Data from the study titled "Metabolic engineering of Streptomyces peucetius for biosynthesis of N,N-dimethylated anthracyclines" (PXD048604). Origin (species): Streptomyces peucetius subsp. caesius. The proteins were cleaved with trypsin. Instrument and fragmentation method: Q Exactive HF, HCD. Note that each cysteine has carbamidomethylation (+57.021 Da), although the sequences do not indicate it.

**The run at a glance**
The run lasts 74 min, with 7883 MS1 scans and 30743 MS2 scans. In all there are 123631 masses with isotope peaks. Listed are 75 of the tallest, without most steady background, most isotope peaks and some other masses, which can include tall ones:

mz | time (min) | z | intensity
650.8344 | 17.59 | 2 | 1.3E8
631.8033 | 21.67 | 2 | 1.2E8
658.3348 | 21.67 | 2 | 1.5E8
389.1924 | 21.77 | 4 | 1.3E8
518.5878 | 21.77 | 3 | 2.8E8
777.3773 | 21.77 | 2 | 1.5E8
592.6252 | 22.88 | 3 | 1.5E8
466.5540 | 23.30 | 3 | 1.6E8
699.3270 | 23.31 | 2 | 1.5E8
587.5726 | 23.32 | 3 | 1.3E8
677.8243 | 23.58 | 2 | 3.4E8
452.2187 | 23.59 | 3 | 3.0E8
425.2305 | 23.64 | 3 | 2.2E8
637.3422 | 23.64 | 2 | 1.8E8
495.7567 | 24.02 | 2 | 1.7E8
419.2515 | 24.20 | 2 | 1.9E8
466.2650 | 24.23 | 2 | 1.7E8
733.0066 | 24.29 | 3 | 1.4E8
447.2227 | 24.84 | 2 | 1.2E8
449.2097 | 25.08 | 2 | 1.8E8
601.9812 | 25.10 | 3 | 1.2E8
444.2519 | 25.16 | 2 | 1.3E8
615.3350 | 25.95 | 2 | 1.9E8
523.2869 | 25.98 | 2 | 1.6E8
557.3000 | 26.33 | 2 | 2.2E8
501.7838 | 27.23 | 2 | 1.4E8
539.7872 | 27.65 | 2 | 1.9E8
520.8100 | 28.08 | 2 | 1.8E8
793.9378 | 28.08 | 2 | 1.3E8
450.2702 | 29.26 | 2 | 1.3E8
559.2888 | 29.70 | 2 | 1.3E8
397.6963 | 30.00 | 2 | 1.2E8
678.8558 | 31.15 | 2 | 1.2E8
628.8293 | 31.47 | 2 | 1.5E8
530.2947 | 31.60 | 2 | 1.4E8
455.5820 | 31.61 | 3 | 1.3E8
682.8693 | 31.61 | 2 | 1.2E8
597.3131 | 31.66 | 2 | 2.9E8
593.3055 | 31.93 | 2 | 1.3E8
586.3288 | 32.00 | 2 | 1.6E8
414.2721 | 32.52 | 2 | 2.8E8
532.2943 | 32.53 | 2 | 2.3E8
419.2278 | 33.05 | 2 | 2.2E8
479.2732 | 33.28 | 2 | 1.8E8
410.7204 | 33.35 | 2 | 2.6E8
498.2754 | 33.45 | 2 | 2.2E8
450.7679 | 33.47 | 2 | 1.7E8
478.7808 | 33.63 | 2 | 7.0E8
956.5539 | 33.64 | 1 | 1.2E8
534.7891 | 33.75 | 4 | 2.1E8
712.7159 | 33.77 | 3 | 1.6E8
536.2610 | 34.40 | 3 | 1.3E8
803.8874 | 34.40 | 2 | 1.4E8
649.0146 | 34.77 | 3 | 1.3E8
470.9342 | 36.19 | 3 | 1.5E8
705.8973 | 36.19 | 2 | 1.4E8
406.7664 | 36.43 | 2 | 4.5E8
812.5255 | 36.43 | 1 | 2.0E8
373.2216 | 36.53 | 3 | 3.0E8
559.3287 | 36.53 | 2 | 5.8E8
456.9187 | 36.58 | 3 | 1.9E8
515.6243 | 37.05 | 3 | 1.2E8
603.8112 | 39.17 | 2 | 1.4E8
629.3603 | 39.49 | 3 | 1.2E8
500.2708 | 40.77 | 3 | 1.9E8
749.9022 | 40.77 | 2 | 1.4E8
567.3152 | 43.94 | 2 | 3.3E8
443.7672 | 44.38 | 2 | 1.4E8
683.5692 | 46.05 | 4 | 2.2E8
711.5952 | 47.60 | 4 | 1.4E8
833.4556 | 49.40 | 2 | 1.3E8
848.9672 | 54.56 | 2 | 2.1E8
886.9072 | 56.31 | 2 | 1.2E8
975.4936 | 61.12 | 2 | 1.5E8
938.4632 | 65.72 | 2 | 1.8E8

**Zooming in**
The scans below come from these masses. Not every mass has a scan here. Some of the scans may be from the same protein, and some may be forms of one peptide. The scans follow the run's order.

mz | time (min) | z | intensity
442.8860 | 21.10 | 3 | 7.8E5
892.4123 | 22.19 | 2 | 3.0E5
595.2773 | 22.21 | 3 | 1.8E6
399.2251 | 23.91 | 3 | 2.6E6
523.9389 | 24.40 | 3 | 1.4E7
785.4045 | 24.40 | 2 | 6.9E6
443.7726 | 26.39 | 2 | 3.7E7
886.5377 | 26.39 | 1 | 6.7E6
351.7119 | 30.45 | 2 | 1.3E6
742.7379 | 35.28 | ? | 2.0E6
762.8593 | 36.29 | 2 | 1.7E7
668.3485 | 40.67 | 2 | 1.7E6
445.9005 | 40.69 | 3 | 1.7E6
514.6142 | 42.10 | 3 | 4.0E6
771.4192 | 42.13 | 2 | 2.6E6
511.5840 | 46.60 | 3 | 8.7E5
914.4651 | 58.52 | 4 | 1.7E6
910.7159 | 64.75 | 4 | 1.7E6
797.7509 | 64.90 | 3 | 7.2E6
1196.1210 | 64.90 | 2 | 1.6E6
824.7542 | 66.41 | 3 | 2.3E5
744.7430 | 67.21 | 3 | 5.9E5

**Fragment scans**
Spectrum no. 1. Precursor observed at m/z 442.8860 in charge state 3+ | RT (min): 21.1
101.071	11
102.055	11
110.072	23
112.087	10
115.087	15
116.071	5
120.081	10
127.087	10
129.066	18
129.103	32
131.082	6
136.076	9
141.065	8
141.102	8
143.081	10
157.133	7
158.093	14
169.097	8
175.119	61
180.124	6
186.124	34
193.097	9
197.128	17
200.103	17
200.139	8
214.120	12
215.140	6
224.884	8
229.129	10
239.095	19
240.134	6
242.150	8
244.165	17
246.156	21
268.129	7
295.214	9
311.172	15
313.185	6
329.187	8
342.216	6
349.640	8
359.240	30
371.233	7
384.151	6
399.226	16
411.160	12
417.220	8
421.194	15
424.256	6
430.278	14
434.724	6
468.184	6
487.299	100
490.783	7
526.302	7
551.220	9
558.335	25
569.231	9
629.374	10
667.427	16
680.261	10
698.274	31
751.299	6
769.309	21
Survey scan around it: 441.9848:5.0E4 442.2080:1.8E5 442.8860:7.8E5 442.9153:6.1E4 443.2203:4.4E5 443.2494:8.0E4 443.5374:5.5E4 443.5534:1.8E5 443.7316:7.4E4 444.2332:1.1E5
Match: no confident match

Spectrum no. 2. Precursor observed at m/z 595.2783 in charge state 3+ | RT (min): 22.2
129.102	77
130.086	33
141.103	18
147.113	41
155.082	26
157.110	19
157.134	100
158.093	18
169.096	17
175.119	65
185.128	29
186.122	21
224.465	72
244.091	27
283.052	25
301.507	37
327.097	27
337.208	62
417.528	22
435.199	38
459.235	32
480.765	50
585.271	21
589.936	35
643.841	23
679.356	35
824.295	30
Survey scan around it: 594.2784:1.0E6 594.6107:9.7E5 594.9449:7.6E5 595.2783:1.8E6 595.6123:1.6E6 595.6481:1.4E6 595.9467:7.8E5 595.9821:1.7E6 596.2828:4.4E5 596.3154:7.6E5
Match: RYDCNDATDRATGLR - probable
Peak identities:
129.102	77	?
130.086	33	?
141.103	18	?
147.113	41	?
155.082	26	?
157.110	19	y(1)-H2O
157.134	100	?
158.093	18	y(1)-NH3
169.096	17	?
175.119	65	y(1)
185.128	29	?
186.122	21	?
224.465	72	?
244.091	27	?
283.052	25	?
301.507	37	?
327.097	27	?
337.208	62	y(6)²⁺
417.528	22	?
435.199	38	b(3)
459.235	32	?
480.765	50	y(9)²⁺
585.271	21	?
589.936	35	?
643.841	23	?
679.356	35	?
824.295	30	b(6)

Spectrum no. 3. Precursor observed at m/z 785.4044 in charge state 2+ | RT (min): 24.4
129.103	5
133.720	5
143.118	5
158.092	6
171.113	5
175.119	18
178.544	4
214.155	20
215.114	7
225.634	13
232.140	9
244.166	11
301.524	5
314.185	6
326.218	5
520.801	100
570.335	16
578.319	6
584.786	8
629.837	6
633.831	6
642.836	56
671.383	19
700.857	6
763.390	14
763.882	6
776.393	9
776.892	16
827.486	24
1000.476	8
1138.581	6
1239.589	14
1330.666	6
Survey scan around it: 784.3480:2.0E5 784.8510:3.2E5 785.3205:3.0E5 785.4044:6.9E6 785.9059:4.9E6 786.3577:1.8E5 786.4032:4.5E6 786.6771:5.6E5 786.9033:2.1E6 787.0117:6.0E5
Match: VADEDGRGVTPAAVGR - secure
Peak identities:
129.103	5	?
133.720	5	?
143.118	5	a(2)
158.092	6	y(1)-NH3
171.113	5	b(2)
175.119	18	y(1)
178.544	4	?
214.155	20	?
215.114	7	y(2)-NH3
225.634	13	?
232.140	9	y(2)
244.166	11	?
301.524	5	?
314.185	6	y(3)-NH3
326.218	5	?
520.801	100	y(11)²⁺
570.335	16	y(6)
578.319	6	y(12)²⁺
584.786	8	b(12)²⁺
629.837	6	?
633.831	6	y(13)-H2O²⁺
642.836	56	y(13)²⁺
671.383	19	y(7)
700.857	6	?
763.390	14	?
763.882	6	?
776.393	9	p-H2O²⁺
776.892	16	p-NH3²⁺
827.486	24	?
1000.476	8	b(10)
1138.581	6	?
1239.589	14	b(13)
1330.666	6	?

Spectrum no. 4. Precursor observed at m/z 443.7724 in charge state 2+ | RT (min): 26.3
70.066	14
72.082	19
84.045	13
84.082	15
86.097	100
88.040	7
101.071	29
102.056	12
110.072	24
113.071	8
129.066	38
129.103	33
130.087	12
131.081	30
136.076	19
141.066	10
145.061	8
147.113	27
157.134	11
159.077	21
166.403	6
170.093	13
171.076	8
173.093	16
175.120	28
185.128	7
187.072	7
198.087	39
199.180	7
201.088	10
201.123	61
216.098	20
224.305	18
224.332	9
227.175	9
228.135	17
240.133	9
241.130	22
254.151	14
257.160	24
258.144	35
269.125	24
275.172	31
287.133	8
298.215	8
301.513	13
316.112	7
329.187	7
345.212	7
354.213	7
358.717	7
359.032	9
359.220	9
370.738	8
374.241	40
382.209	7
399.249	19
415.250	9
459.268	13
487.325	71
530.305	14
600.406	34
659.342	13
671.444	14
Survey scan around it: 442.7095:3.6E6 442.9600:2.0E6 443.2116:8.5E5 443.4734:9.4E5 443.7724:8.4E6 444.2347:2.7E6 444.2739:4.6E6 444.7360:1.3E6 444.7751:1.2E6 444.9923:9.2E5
Match: AGSAILVQK - secure
Source protein: ABC transporter substrate-binding protein (OGH68_24620, A0ABY6IDS4)
Peak identities:
70.066	14	?
72.082	19	Imm-V
84.045	13	Imm-Q-NH3
84.082	15	Imm-K-NH3
86.097	100	Imm-L/I
88.040	7	?
101.071	29	a(2)
102.056	12	?
110.072	24	?
113.071	8	?
129.066	38	b(2)
129.103	33	y(1)-H2O
130.087	12	y(1)-NH3
131.081	30	int(SA-CO)
136.076	19	?
141.066	10	int(SA-H2O)
145.061	8	int(GS)
147.113	27	y(1)
157.134	11	int(AI-CO)
159.077	21	int(SA)
166.403	6	?
170.093	13	?
171.076	8	?
173.093	16	?
175.120	28	?
185.128	7	int(AI)
187.072	7	?
198.087	39	b(3)-H2O
199.180	7	int(IL-CO)
201.088	10	?
201.123	61	?
216.098	20	b(3)
224.305	18	?
224.332	9	?
227.175	9	int(IL)
228.135	17	int(VQ)
240.133	9	?
241.130	22	?
254.151	14	?
257.160	24	y(2)-H2O
258.144	35	y(2)-NH3
269.125	24	b(4)-H2O
275.172	31	y(2)
287.133	8	b(4)
298.215	8	int(AIL)
301.513	13	?
316.112	7	?
329.187	7	?
345.212	7	?
354.213	7	?
358.717	7	?
359.032	9	?
359.220	9	?
370.738	8	y(7)-H2O²⁺
374.241	40	y(3)
382.209	7	b(5)-H2O
399.249	19	y(8)-H2O²⁺
415.250	9	?
459.268	13	?
487.325	71	y(4)
530.305	14	?
600.406	34	y(5)
659.342	13	?
671.444	14	y(6)

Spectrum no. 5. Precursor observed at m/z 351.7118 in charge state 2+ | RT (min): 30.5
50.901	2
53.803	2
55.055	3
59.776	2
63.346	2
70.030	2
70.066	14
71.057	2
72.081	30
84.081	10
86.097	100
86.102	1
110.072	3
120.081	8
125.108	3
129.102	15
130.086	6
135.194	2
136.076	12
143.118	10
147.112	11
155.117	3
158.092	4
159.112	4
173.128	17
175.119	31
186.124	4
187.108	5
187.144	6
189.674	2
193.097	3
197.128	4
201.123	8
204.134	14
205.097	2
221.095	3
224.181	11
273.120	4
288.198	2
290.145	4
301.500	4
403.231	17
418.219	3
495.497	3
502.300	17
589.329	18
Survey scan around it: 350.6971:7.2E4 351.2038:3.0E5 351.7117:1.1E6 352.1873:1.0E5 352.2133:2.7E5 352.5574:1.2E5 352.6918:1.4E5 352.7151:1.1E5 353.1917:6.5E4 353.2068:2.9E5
Match: no reliable match

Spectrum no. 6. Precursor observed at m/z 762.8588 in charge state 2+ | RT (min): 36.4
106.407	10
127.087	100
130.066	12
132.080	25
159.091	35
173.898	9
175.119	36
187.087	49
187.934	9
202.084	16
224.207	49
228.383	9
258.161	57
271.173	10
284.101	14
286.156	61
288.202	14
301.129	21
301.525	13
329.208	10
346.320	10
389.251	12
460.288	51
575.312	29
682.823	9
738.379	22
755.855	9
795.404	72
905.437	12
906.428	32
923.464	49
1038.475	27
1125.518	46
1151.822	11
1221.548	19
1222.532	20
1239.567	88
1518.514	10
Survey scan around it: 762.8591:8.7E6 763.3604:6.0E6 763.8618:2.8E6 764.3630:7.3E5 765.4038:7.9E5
Match: VWNSDQGYDATLR - secure
Source protein: Aldo/keto reductase (OGH68_31385, A0ABY6IHZ2)
Peak identities:
106.407	10	?
127.087	100	?
130.066	12	?
132.080	25	?
159.091	35	Imm-W
173.898	9	?
175.119	36	y(1)
187.087	49	?
187.934	9	?
202.084	16	int(NS)
224.207	49	?
228.383	9	?
258.161	57	a(2)
271.173	10	y(2)-NH3
284.101	14	?
286.156	61	b(2)
288.202	14	y(2)
301.129	21	int(WN)
301.525	13	?
329.208	10	?
346.320	10	?
389.251	12	y(3)
460.288	51	y(4)
575.312	29	y(5)
682.823	9	?
738.379	22	y(6)
755.855	9	?
795.404	72	y(7)
905.437	12	y(8)-H2O
906.428	32	y(8)-NH3
923.464	49	y(8)
1038.475	27	y(9)
1125.518	46	y(10)
1151.822	11	?
1221.548	19	y(11)-H2O
1222.532	20	y(11)-NH3
1239.567	88	y(11)
1518.514	10	?

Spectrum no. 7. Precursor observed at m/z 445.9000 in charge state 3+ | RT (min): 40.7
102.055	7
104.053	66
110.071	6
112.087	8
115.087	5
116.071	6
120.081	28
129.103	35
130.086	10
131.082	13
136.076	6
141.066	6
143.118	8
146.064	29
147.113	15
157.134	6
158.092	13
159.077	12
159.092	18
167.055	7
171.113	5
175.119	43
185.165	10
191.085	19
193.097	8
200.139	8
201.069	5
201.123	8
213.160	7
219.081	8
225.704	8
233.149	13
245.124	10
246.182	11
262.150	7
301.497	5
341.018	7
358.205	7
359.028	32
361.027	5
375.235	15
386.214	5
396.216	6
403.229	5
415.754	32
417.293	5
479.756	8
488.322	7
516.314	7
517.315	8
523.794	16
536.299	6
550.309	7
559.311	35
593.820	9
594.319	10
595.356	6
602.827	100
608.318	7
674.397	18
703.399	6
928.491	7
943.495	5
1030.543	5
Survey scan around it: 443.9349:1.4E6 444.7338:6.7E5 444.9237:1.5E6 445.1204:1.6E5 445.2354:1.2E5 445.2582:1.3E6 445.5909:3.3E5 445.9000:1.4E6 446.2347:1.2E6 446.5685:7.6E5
Match: MSATDRWILSR - secure
Peak identities:
102.055	7	?
104.053	66	Imm-M
110.071	6	?
112.087	8	Imm-R-NH3
115.087	5	?
116.071	6	?
120.081	28	?
129.103	35	?
130.086	10	?
131.082	13	int(SA-CO)
136.076	6	?
141.066	6	int(SA-H2O)
143.118	8	?
146.064	29	?
147.113	15	?
157.134	6	?
158.092	13	y(1)-NH3
159.077	12	int(SA)
159.092	18	Imm-W
167.055	7	?
171.113	5	?
175.119	43	y(1)
185.165	10	?
191.085	19	a(2)
193.097	8	?
200.139	8	?
201.069	5	b(2)-H2O
201.123	8	int(LS)
213.160	7	?
219.081	8	b(2)
225.704	8	?
233.149	13	?
245.124	10	y(2)-NH3
246.182	11	?
262.150	7	y(2)
301.497	5	?
341.018	7	?
358.205	7	y(3)-NH3
359.028	32	?
361.027	5	?
375.235	15	y(3)
386.214	5	?
396.216	6	?
403.229	5	?
415.754	32	y(6)²⁺
417.293	5	?
479.756	8	?
488.322	7	y(4)
516.314	7	?
517.315	8	?
523.794	16	y(8)²⁺
536.299	6	?
550.309	7	y(9)-H2O²⁺
559.311	35	y(9)²⁺
593.820	9	y(10)-H2O²⁺
594.319	10	y(10)-NH3²⁺
595.356	6	?
602.827	100	y(10)²⁺
608.318	7	?
674.397	18	y(5)
703.399	6	?
928.491	7	y(7)-NH3
943.495	5	?
1030.543	5	?

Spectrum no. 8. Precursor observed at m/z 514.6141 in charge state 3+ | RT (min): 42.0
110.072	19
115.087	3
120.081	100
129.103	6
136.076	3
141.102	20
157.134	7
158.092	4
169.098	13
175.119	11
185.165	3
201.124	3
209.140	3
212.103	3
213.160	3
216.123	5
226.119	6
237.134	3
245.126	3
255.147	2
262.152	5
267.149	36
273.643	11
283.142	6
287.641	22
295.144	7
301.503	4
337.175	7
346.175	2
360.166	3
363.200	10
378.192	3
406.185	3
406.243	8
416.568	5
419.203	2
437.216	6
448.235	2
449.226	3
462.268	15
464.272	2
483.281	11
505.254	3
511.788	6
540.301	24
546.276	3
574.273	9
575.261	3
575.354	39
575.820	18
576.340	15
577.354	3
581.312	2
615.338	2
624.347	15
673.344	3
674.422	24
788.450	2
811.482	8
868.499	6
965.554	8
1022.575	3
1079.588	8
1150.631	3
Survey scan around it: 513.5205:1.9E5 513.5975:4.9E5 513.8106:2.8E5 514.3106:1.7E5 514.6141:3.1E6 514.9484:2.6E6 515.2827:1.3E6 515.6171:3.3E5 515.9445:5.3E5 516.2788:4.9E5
Match: FFPAGGPGHVLVTSR - secure
Peak identities:
110.072	19	Imm-H
115.087	3	?
120.081	100	Imm-F
129.103	6	?
136.076	3	?
141.102	20	int(PA-CO)
157.134	7	?
158.092	4	y(1)-NH3
169.098	13	int(PA)
175.119	11	y(1)
185.165	3	int(VL-CO)
201.124	3	int(VT)
209.140	3	int(HV-CO)
212.103	3	int(GGP)
213.160	3	int(VL)
216.123	5	?
226.119	6	int(PAG)
237.134	3	int(HV)
245.126	3	y(2)-NH3
255.147	2	?
262.152	5	y(2)
267.149	36	a(2)
273.643	11	?
283.142	6	int(PAGG)
287.641	22	?
295.144	7	b(2)
301.503	4	?
337.175	7	?
346.175	2	y(3)-NH3
360.166	3	?
363.200	10	y(3)
378.192	3	?
406.185	3	?
406.243	8	y(7)²⁺
416.568	5	y(13)³⁺
419.203	2	?
437.216	6	int(PAGGPG)
448.235	2	?
449.226	3	?
462.268	15	y(4)
464.272	2	?
483.281	11	y(9)²⁺
505.254	3	?
511.788	6	y(10)²⁺
540.301	24	y(11)²⁺
546.276	3	?
574.273	9	?
575.261	3	?
575.354	39	y(5)
575.820	18	y(12)²⁺
576.340	15	?
577.354	3	?
581.312	2	b(12)-H2O²⁺
615.338	2	y(13)-H2O²⁺
624.347	15	y(13)²⁺
673.344	3	?
674.422	24	y(6)
788.450	2	?
811.482	8	y(7)
868.499	6	y(8)
965.554	8	y(9)
1022.575	3	y(10)
1079.588	8	y(11)
1150.631	3	y(12)

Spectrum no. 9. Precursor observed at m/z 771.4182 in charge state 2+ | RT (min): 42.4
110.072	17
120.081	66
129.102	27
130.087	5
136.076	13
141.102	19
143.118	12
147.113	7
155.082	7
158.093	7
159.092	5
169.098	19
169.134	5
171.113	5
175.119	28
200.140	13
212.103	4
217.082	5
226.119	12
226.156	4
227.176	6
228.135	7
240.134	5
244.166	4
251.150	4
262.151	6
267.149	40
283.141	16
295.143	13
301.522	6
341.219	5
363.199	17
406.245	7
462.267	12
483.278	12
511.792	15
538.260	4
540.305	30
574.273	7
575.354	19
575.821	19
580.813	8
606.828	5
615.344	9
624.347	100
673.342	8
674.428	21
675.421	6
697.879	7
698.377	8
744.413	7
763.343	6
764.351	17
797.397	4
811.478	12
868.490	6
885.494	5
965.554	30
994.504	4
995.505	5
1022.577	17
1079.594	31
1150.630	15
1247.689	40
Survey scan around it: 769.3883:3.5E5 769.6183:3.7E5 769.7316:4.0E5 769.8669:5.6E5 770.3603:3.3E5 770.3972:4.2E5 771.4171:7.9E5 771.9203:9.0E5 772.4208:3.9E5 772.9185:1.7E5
The same neutral mass as scan 8, at another charge and at about the same time. Recurring here: scan 8's y(9)²⁺, y(10), y(10)²⁺, y(11), y(11)²⁺, y(12), y(12)²⁺ and y(13)²⁺.
Match: FFPAGGPGHVLVTSR - secure
Peak identities:
110.072	17	Imm-H
120.081	66	Imm-F
129.102	27	?
130.087	5	?
136.076	13	?
141.102	19	int(PA-CO)
143.118	12	?
147.113	7	?
155.082	7	int(GP)
158.093	7	y(1)-NH3
159.092	5	?
169.098	19	int(PA)
169.134	5	?
171.113	5	?
175.119	28	y(1)
200.140	13	?
212.103	4	int(GGP)
217.082	5	?
226.119	12	int(PAG)
226.156	4	?
227.176	6	?
228.135	7	?
240.134	5	?
244.166	4	?
251.150	4	?
262.151	6	y(2)
267.149	40	a(2)
283.141	16	int(PAGG)
295.143	13	b(2)
301.522	6	?
341.219	5	?
363.199	17	y(3)
406.245	7	y(7)²⁺
462.267	12	y(4)
483.278	12	y(9)²⁺
511.792	15	y(10)²⁺
538.260	4	?
540.305	30	y(11)²⁺
574.273	7	?
575.354	19	y(5)
575.821	19	y(12)²⁺
580.813	8	?
606.828	5	?
615.344	9	y(13)-H2O²⁺
624.347	100	y(13)²⁺
673.342	8	?
674.428	21	y(6)
675.421	6	?
697.879	7	y(14)²⁺
698.377	8	y(14)²⁺ iso1
744.413	7	?
763.343	6	?
764.351	17	?
797.397	4	?
811.478	12	y(7)
868.490	6	y(8)
885.494	5	?
965.554	30	y(9)
994.504	4	?
995.505	5	?
1022.577	17	y(10)
1079.594	31	y(11)
1150.630	15	y(12)
1247.689	40	y(13)

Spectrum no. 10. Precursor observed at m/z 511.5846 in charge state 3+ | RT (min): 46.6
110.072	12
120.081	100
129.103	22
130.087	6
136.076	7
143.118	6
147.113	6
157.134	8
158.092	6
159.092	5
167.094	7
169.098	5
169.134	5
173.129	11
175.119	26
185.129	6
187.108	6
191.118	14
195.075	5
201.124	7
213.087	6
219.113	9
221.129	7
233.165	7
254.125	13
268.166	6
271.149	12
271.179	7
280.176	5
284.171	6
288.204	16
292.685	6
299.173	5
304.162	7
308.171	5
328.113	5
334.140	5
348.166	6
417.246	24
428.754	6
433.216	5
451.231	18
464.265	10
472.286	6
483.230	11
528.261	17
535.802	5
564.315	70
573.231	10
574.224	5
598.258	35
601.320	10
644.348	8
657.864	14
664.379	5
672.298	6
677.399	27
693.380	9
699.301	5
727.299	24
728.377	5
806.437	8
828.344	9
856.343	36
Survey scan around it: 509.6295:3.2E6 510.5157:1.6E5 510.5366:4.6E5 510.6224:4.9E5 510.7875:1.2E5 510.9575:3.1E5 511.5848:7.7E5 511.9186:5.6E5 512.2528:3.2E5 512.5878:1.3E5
Match: NRPDDEELFERL - secure
Peak identities:
110.072	12	?
120.081	100	Imm-F
129.103	22	?
130.087	6	?
136.076	7	?
143.118	6	?
147.113	6	?
157.134	8	?
158.092	6	?
159.092	5	?
167.094	7	?
169.098	5	?
169.134	5	?
173.129	11	?
175.119	26	?
185.129	6	?
187.108	6	?
191.118	14	?
195.075	5	?
201.124	7	?
213.087	6	int(PD)
219.113	9	?
221.129	7	?
233.165	7	?
254.125	13	b(2)-NH3
268.166	6	?
271.149	12	b(2)
271.179	7	y(2)-NH3
280.176	5	?
284.171	6	?
288.204	16	y(2)
292.685	6	?
299.173	5	?
304.162	7	?
308.171	5	?
328.113	5	int(PDD)
334.140	5	?
348.166	6	?
417.246	24	y(3)
428.754	6	?
433.216	5	int(FER)
451.231	18	?
464.265	10	?
472.286	6	?
483.230	11	b(4)
528.261	17	?
535.802	5	?
564.315	70	y(4)
573.231	10	?
574.224	5	?
598.258	35	b(5)
601.320	10	?
644.348	8	?
657.864	14	?
664.379	5	?
672.298	6	?
677.399	27	y(5)
693.380	9	?
699.301	5	a(6)
727.299	24	b(6)
728.377	5	?
806.437	8	y(6)
828.344	9	a(7)
856.343	36	b(7)

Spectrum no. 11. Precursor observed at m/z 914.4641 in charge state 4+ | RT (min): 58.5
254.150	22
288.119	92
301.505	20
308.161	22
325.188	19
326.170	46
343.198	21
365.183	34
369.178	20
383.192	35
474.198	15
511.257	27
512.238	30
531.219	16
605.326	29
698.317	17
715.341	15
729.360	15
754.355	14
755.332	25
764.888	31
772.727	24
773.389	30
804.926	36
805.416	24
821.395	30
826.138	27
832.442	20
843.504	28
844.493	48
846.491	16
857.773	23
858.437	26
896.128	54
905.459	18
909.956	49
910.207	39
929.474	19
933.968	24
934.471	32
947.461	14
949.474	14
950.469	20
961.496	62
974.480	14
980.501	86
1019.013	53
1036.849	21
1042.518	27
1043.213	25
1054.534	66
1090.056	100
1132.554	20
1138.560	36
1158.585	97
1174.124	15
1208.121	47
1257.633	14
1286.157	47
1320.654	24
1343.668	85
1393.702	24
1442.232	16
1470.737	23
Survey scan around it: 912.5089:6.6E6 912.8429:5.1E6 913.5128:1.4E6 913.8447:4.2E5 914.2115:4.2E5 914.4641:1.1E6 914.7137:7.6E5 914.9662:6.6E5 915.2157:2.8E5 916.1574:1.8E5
Match: QITGEWGPVN[Deamidated]GVVHAAGIEEGRNFSLLSETTVER at M+1 - probable
Peak identities:
254.150	22	int(GPV)
288.119	92	int(TGE)
301.505	20	?
308.161	22	?
325.188	19	b(3)-H2O
326.170	46	b(3)-NH3
343.198	21	b(3)
365.183	34	?
369.178	20	int(GPVN[Deamidated])
383.192	35	b(4)-NH3
474.198	15	int(TGEW)
511.257	27	b(5)-H2O
512.238	30	b(5)-NH3
531.219	16	?
605.326	29	y(5)
698.317	17	b(6)-NH3
715.341	15	b(6)
729.360	15	b(14)-H2O²⁺
754.355	14	b(7)-H2O
755.332	25	b(7)-NH3
764.888	31	b(15)-H2O²⁺
772.727	24	y(21)³⁺
773.389	30	?
804.926	36	y(14)²⁺
805.416	24	?
821.395	30	y(7)
826.138	27	?
832.442	20	?
843.504	28	?
844.493	48	?
846.491	16	?
857.773	23	y(24)³⁺
858.437	26	?
896.128	54	y(25)³⁺
905.459	18	?
909.956	49	p-NH3⁴⁺
910.207	39	p-NH3⁴⁺ iso1
929.474	19	?
933.968	24	y(16)²⁺
934.471	32	y(8)
947.461	14	?
949.474	14	?
950.469	20	b(9)-H2O
961.496	62	y(27)³⁺
974.480	14	?
980.501	86	y(28)³⁺
1019.013	53	y(18)²⁺
1036.849	21	?
1042.518	27	y(29)³⁺
1043.213	25	?
1054.534	66	y(19)²⁺
1090.056	100	y(20)²⁺
1132.554	20	?
1138.560	36	?
1158.585	97	y(21)²⁺
1174.124	15	?
1208.121	47	y(22)²⁺
1257.633	14	y(23)²⁺
1286.157	47	y(24)²⁺
1320.654	24	b(13)-H2O
1343.668	85	y(25)²⁺
1393.702	24	?
1442.232	16	?
1470.737	23	?

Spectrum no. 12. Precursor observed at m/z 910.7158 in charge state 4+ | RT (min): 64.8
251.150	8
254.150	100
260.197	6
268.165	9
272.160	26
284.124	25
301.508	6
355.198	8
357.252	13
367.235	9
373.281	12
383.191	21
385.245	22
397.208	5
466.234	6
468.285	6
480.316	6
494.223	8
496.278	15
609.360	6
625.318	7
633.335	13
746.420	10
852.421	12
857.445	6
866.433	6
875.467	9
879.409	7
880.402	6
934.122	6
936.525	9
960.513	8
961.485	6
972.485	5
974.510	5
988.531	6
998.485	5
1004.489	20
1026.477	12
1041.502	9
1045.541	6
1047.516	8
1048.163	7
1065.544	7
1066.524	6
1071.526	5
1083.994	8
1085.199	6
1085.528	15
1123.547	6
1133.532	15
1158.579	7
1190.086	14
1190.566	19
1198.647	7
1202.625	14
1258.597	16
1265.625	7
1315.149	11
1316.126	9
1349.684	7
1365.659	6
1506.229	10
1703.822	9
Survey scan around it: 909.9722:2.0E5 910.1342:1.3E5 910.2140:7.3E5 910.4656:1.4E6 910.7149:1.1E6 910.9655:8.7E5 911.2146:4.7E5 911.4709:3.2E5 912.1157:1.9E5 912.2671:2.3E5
Match: ATVILEPDAVLHLVDSCTPQEFHEERYDLLK at M+2 - secure
Peak identities:
251.150	8	int(LH)
254.150	100	b(3)-H2O
260.197	6	y(2)
268.165	9	?
272.160	26	b(3)
284.124	25	int(PDA)
301.508	6	?
355.198	8	?
357.252	13	a(4)
367.235	9	b(4)-H2O
373.281	12	y(3)
383.191	21	int(PDAV)
385.245	22	b(4)
397.208	5	?
466.234	6	?
468.285	6	?
480.316	6	b(5)-H2O
494.223	8	?
496.278	15	int(PDAVL)
609.360	6	b(6)-H2O
625.318	7	?
633.335	13	int(PDAVLH)
746.420	10	?
852.421	12	y(13)²⁺
857.445	6	?
866.433	6	?
875.467	9	?
879.409	7	?
880.402	6	?
934.122	6	?
936.525	9	y(7)
960.513	8	?
961.485	6	?
972.485	5	?
974.510	5	?
988.531	6	?
998.485	5	?
1004.489	20	y(25)³⁺
1026.477	12	y(16)²⁺
1041.502	9	?
1045.541	6	?
1047.516	8	?
1048.163	7	?
1065.544	7	?
1066.524	6	?
1071.526	5	?
1083.994	8	y(17)²⁺
1085.199	6	y(27)³⁺
1085.528	15	y(27)³⁺ iso1
1123.547	6	?
1133.532	15	y(18)²⁺
1158.579	7	?
1190.086	14	?
1190.566	19	?
1198.647	7	?
1202.625	14	y(9)
1258.597	16	y(20)²⁺
1265.625	7	?
1315.149	11	y(21)²⁺
1316.126	9	?
1349.684	7	y(10)
1365.659	6	?
1506.229	10	y(25)²⁺
1703.822	9	y(13)

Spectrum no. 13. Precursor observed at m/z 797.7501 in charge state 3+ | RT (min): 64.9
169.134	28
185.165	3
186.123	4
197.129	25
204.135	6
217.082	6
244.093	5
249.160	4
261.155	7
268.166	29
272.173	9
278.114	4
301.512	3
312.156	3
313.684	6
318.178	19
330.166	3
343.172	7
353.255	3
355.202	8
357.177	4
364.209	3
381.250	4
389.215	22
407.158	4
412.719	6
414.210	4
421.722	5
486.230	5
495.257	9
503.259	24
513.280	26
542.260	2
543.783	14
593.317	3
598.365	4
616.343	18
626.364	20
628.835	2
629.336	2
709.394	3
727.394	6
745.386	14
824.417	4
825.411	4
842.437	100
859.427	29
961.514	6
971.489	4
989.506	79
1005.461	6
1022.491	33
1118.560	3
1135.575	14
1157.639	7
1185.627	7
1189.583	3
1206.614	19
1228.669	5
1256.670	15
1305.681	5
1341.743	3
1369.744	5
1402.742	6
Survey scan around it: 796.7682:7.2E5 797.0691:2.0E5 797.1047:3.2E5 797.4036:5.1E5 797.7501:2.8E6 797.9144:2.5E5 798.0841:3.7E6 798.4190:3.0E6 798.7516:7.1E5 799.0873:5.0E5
Match: RADAVITDFPVALYNELNAGGGK - secure
Source protein: ABC transporter substrate-binding protein (OGH68_24620, A0ABY6IDS4)
Peak identities:
169.134	28	int(PV-CO)
185.165	3	?
186.123	4	y(2)-H2O
197.129	25	int(PV)
204.135	6	y(2)
217.082	6	int(TD)
244.093	5	int(NE)
249.160	4	?
261.155	7	y(3)
268.166	29	int(PVA)
272.173	9	?
278.114	4	int(YN)
301.512	3	?
312.156	3	int(ITD-H2O)
313.684	6	b(6)²⁺
318.178	19	y(4)
330.166	3	int(ITD)
343.172	7	b(3)
353.255	3	?
355.202	8	b(7)-H2O²⁺
357.177	4	int(NEL)
364.209	3	b(7)²⁺
381.250	4	int(PVAL)
389.215	22	y(5)
407.158	4	int(YNE)
412.719	6	b(8)-H2O²⁺
414.210	4	b(4)
421.722	5	b(8)²⁺
486.230	5	y(6)-NH3
495.257	9	b(9)²⁺
503.259	24	y(6)
513.280	26	b(5)
542.260	2	?
543.783	14	b(10)²⁺
593.317	3	b(11)²⁺
598.365	4	a(6)
616.343	18	y(7)
626.364	20	b(6)
628.835	2	b(12)²⁺
629.336	2	b(12)²⁺ iso1
709.394	3	b(7)-H2O
727.394	6	?
745.386	14	y(8)
824.417	4	?
825.411	4	b(8)-NH3
842.437	100	b(8)
859.427	29	y(9)
961.514	6	a(9)
971.489	4	b(9)-H2O
989.506	79	b(9)
1005.461	6	y(10)-NH3
1022.491	33	y(10)
1118.560	3	?
1135.575	14	y(11)
1157.639	7	a(11)
1185.627	7	b(11)
1189.583	3	y(12)-NH3
1206.614	19	y(12)
1228.669	5	a(12)
1256.670	15	b(12)
1305.681	5	y(13)
1341.743	3	?
1369.744	5	b(13)
1402.742	6	y(14)

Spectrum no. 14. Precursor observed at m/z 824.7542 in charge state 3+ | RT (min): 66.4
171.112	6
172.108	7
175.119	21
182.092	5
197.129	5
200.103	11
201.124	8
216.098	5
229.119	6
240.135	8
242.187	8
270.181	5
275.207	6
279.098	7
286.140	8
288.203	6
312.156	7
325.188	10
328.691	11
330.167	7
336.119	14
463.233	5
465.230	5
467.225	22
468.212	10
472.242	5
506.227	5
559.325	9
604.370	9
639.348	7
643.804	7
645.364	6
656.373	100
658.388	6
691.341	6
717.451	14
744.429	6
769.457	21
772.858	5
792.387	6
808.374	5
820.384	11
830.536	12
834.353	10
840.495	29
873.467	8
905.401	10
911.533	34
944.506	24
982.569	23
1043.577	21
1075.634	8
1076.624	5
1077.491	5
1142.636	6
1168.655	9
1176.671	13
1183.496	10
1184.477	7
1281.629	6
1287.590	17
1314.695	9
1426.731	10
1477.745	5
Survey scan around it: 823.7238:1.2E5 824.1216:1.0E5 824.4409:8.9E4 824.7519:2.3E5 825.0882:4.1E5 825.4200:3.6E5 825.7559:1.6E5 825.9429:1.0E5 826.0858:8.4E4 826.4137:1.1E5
Match: QAGLDPVEHVEEWAAALPAALER - probable
Peak identities:
171.112	6	int(GL)
172.108	7	a(2)
175.119	21	y(1)
182.092	5	b(2)-H2O
197.129	5	int(PV)
200.103	11	b(2)
201.124	8	int(LD-CO)
216.098	5	?
229.119	6	int(LD)
240.135	8	int(PAA)
242.187	8	?
270.181	5	?
275.207	6	?
279.098	7	?
286.140	8	int(GLD)
288.203	6	?
312.156	7	int(DPV)
325.188	10	?
328.691	11	y(6)²⁺
330.167	7	?
336.119	14	?
463.233	5	int(PVEH)
465.230	5	b(9)-H2O²⁺
467.225	22	b(5)-H2O
468.212	10	b(5)-NH3
472.242	5	?
506.227	5	?
559.325	9	y(5)
604.370	9	?
639.348	7	y(6)-NH3
643.804	7	b(12)-H2O²⁺
645.364	6	?
656.373	100	y(6)
658.388	6	?
691.341	6	int(PVEHVE)
717.451	14	?
744.429	6	?
769.457	21	y(7)
772.858	5	b(14)-NH3²⁺
792.387	6	b(8)-H2O
808.374	5	b(15)-NH3²⁺
820.384	11	?
830.536	12	?
834.353	10	?
840.495	29	y(8)
873.467	8	?
905.401	10	?
911.533	34	y(9)
944.506	24	?
982.569	23	y(10)
1043.577	21	?
1075.634	8	?
1076.624	5	?
1077.491	5	?
1142.636	6	?
1168.655	9	y(11)
1176.671	13	?
1183.496	10	?
1184.477	7	?
1281.629	6	?
1287.590	17	b(12)-NH3
1314.695	9	?
1426.731	10	y(13)
1477.745	5	?

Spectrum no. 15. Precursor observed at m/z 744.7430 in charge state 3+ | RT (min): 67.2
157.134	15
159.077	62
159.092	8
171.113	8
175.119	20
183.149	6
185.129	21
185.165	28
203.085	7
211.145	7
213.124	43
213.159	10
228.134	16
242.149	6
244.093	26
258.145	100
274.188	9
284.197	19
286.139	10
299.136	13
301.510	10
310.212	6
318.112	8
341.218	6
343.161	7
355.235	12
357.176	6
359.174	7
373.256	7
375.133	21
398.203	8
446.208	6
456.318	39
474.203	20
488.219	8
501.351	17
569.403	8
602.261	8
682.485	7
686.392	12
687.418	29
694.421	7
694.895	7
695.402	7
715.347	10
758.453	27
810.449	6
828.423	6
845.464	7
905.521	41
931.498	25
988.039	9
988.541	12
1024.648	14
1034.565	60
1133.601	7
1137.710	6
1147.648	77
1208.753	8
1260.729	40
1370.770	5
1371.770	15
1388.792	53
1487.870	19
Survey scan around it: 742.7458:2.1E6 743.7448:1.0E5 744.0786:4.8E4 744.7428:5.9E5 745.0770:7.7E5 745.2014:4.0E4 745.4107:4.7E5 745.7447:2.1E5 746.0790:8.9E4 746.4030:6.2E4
Match: SAVIGDAMVQILEFAGEKVVR - secure
Peak identities:
157.134	15	?
159.077	62	b(2)
159.092	8	?
171.113	8	int(AV)
175.119	20	y(1)
183.149	6	?
185.129	21	?
185.165	28	int(VI-CO)
203.085	7	int(AM)
211.145	7	?
213.124	43	?
213.159	10	int(VI)
228.134	16	int(VQ)
242.149	6	int(QI)
244.093	26	int(GDA)
258.145	100	b(3)
274.188	9	y(2)
284.197	19	int(AVI)
286.139	10	int(IGD)
299.136	13	?
301.510	10	?
310.212	6	?
318.112	8	int(DAM)
341.218	6	int(VQI)
343.161	7	?
355.235	12	int(QIL)
357.176	6	int(IGDA)
359.174	7	int(MVQ)
373.256	7	y(3)
375.133	21	int(GDAM)
398.203	8	?
446.208	6	?
456.318	39	?
474.203	20	?
488.219	8	?
501.351	17	y(4)
569.403	8	?
602.261	8	?
682.485	7	?
686.392	12	y(12)-NH3²⁺
687.418	29	y(6)
694.421	7	?
694.895	7	y(12)²⁺
695.402	7	y(12)²⁺ iso1
715.347	10	?
758.453	27	y(7)
810.449	6	?
828.423	6	?
845.464	7	y(15)²⁺
905.521	41	y(8)
931.498	25	y(17)²⁺
988.039	9	y(18)²⁺
988.541	12	y(18)²⁺ iso1
1024.648	14	?
1034.565	60	y(9)
1133.601	7	?
1137.710	6	?
1147.648	77	y(10)
1208.753	8	?
1260.729	40	y(11)
1370.770	5	y(12)-H2O
1371.770	15	y(12)-NH3
1388.792	53	y(12)
1487.870	19	y(13)

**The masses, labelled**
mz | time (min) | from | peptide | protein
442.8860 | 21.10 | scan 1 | unassigned | -
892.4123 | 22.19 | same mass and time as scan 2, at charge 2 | RYDCNDATDRATGLR | -
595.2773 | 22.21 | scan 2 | RYDCNDATDRATGLR | -
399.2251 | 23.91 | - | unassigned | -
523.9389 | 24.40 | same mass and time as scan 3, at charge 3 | VADEDGRGVTPAAVGR | -
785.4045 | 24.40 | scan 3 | VADEDGRGVTPAAVGR | -
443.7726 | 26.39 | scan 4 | AGSAILVQK | ABC transporter substrate-binding protein (A0ABY6IDS4)
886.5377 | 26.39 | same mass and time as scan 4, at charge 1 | AGSAILVQK | ABC transporter substrate-binding protein (A0ABY6IDS4)
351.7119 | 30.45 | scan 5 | unassigned | -
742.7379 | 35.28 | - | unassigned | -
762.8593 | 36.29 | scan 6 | VWNSDQGYDATLR | Aldo/keto reductase (A0ABY6IHZ2)
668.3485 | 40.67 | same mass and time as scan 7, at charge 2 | MSATDRWILSR | -
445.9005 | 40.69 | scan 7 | MSATDRWILSR | -
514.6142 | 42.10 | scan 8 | FFPAGGPGHVLVTSR | -
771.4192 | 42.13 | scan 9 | FFPAGGPGHVLVTSR | -
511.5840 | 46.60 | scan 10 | NRPDDEELFERL | -
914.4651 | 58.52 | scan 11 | QITGEWGPVN[Deamidated]GVVHAAGIEEGRNFSLLSETTVER at M+1 | -
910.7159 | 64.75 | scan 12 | ATVILEPDAVLHLVDSCTPQEFHEERYDLLK at M+2 | -
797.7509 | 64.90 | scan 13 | RADAVITDFPVALYNELNAGGGK | ABC transporter substrate-binding protein (A0ABY6IDS4)
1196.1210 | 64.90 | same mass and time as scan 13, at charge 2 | RADAVITDFPVALYNELNAGGGK | ABC transporter substrate-binding protein (A0ABY6IDS4)
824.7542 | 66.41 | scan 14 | QAGLDPVEHVEEWAAALPAALER | -
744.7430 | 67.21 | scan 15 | SAVIGDAMVQILEFAGEKVVR | -

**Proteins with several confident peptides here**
- Scans 4 and 13: 2 peptides of ABC transporter substrate-binding protein (OGH68_24620, A0ABY6IDS4). These scans cover residues 160-168 and 228-250 of its 315 residues.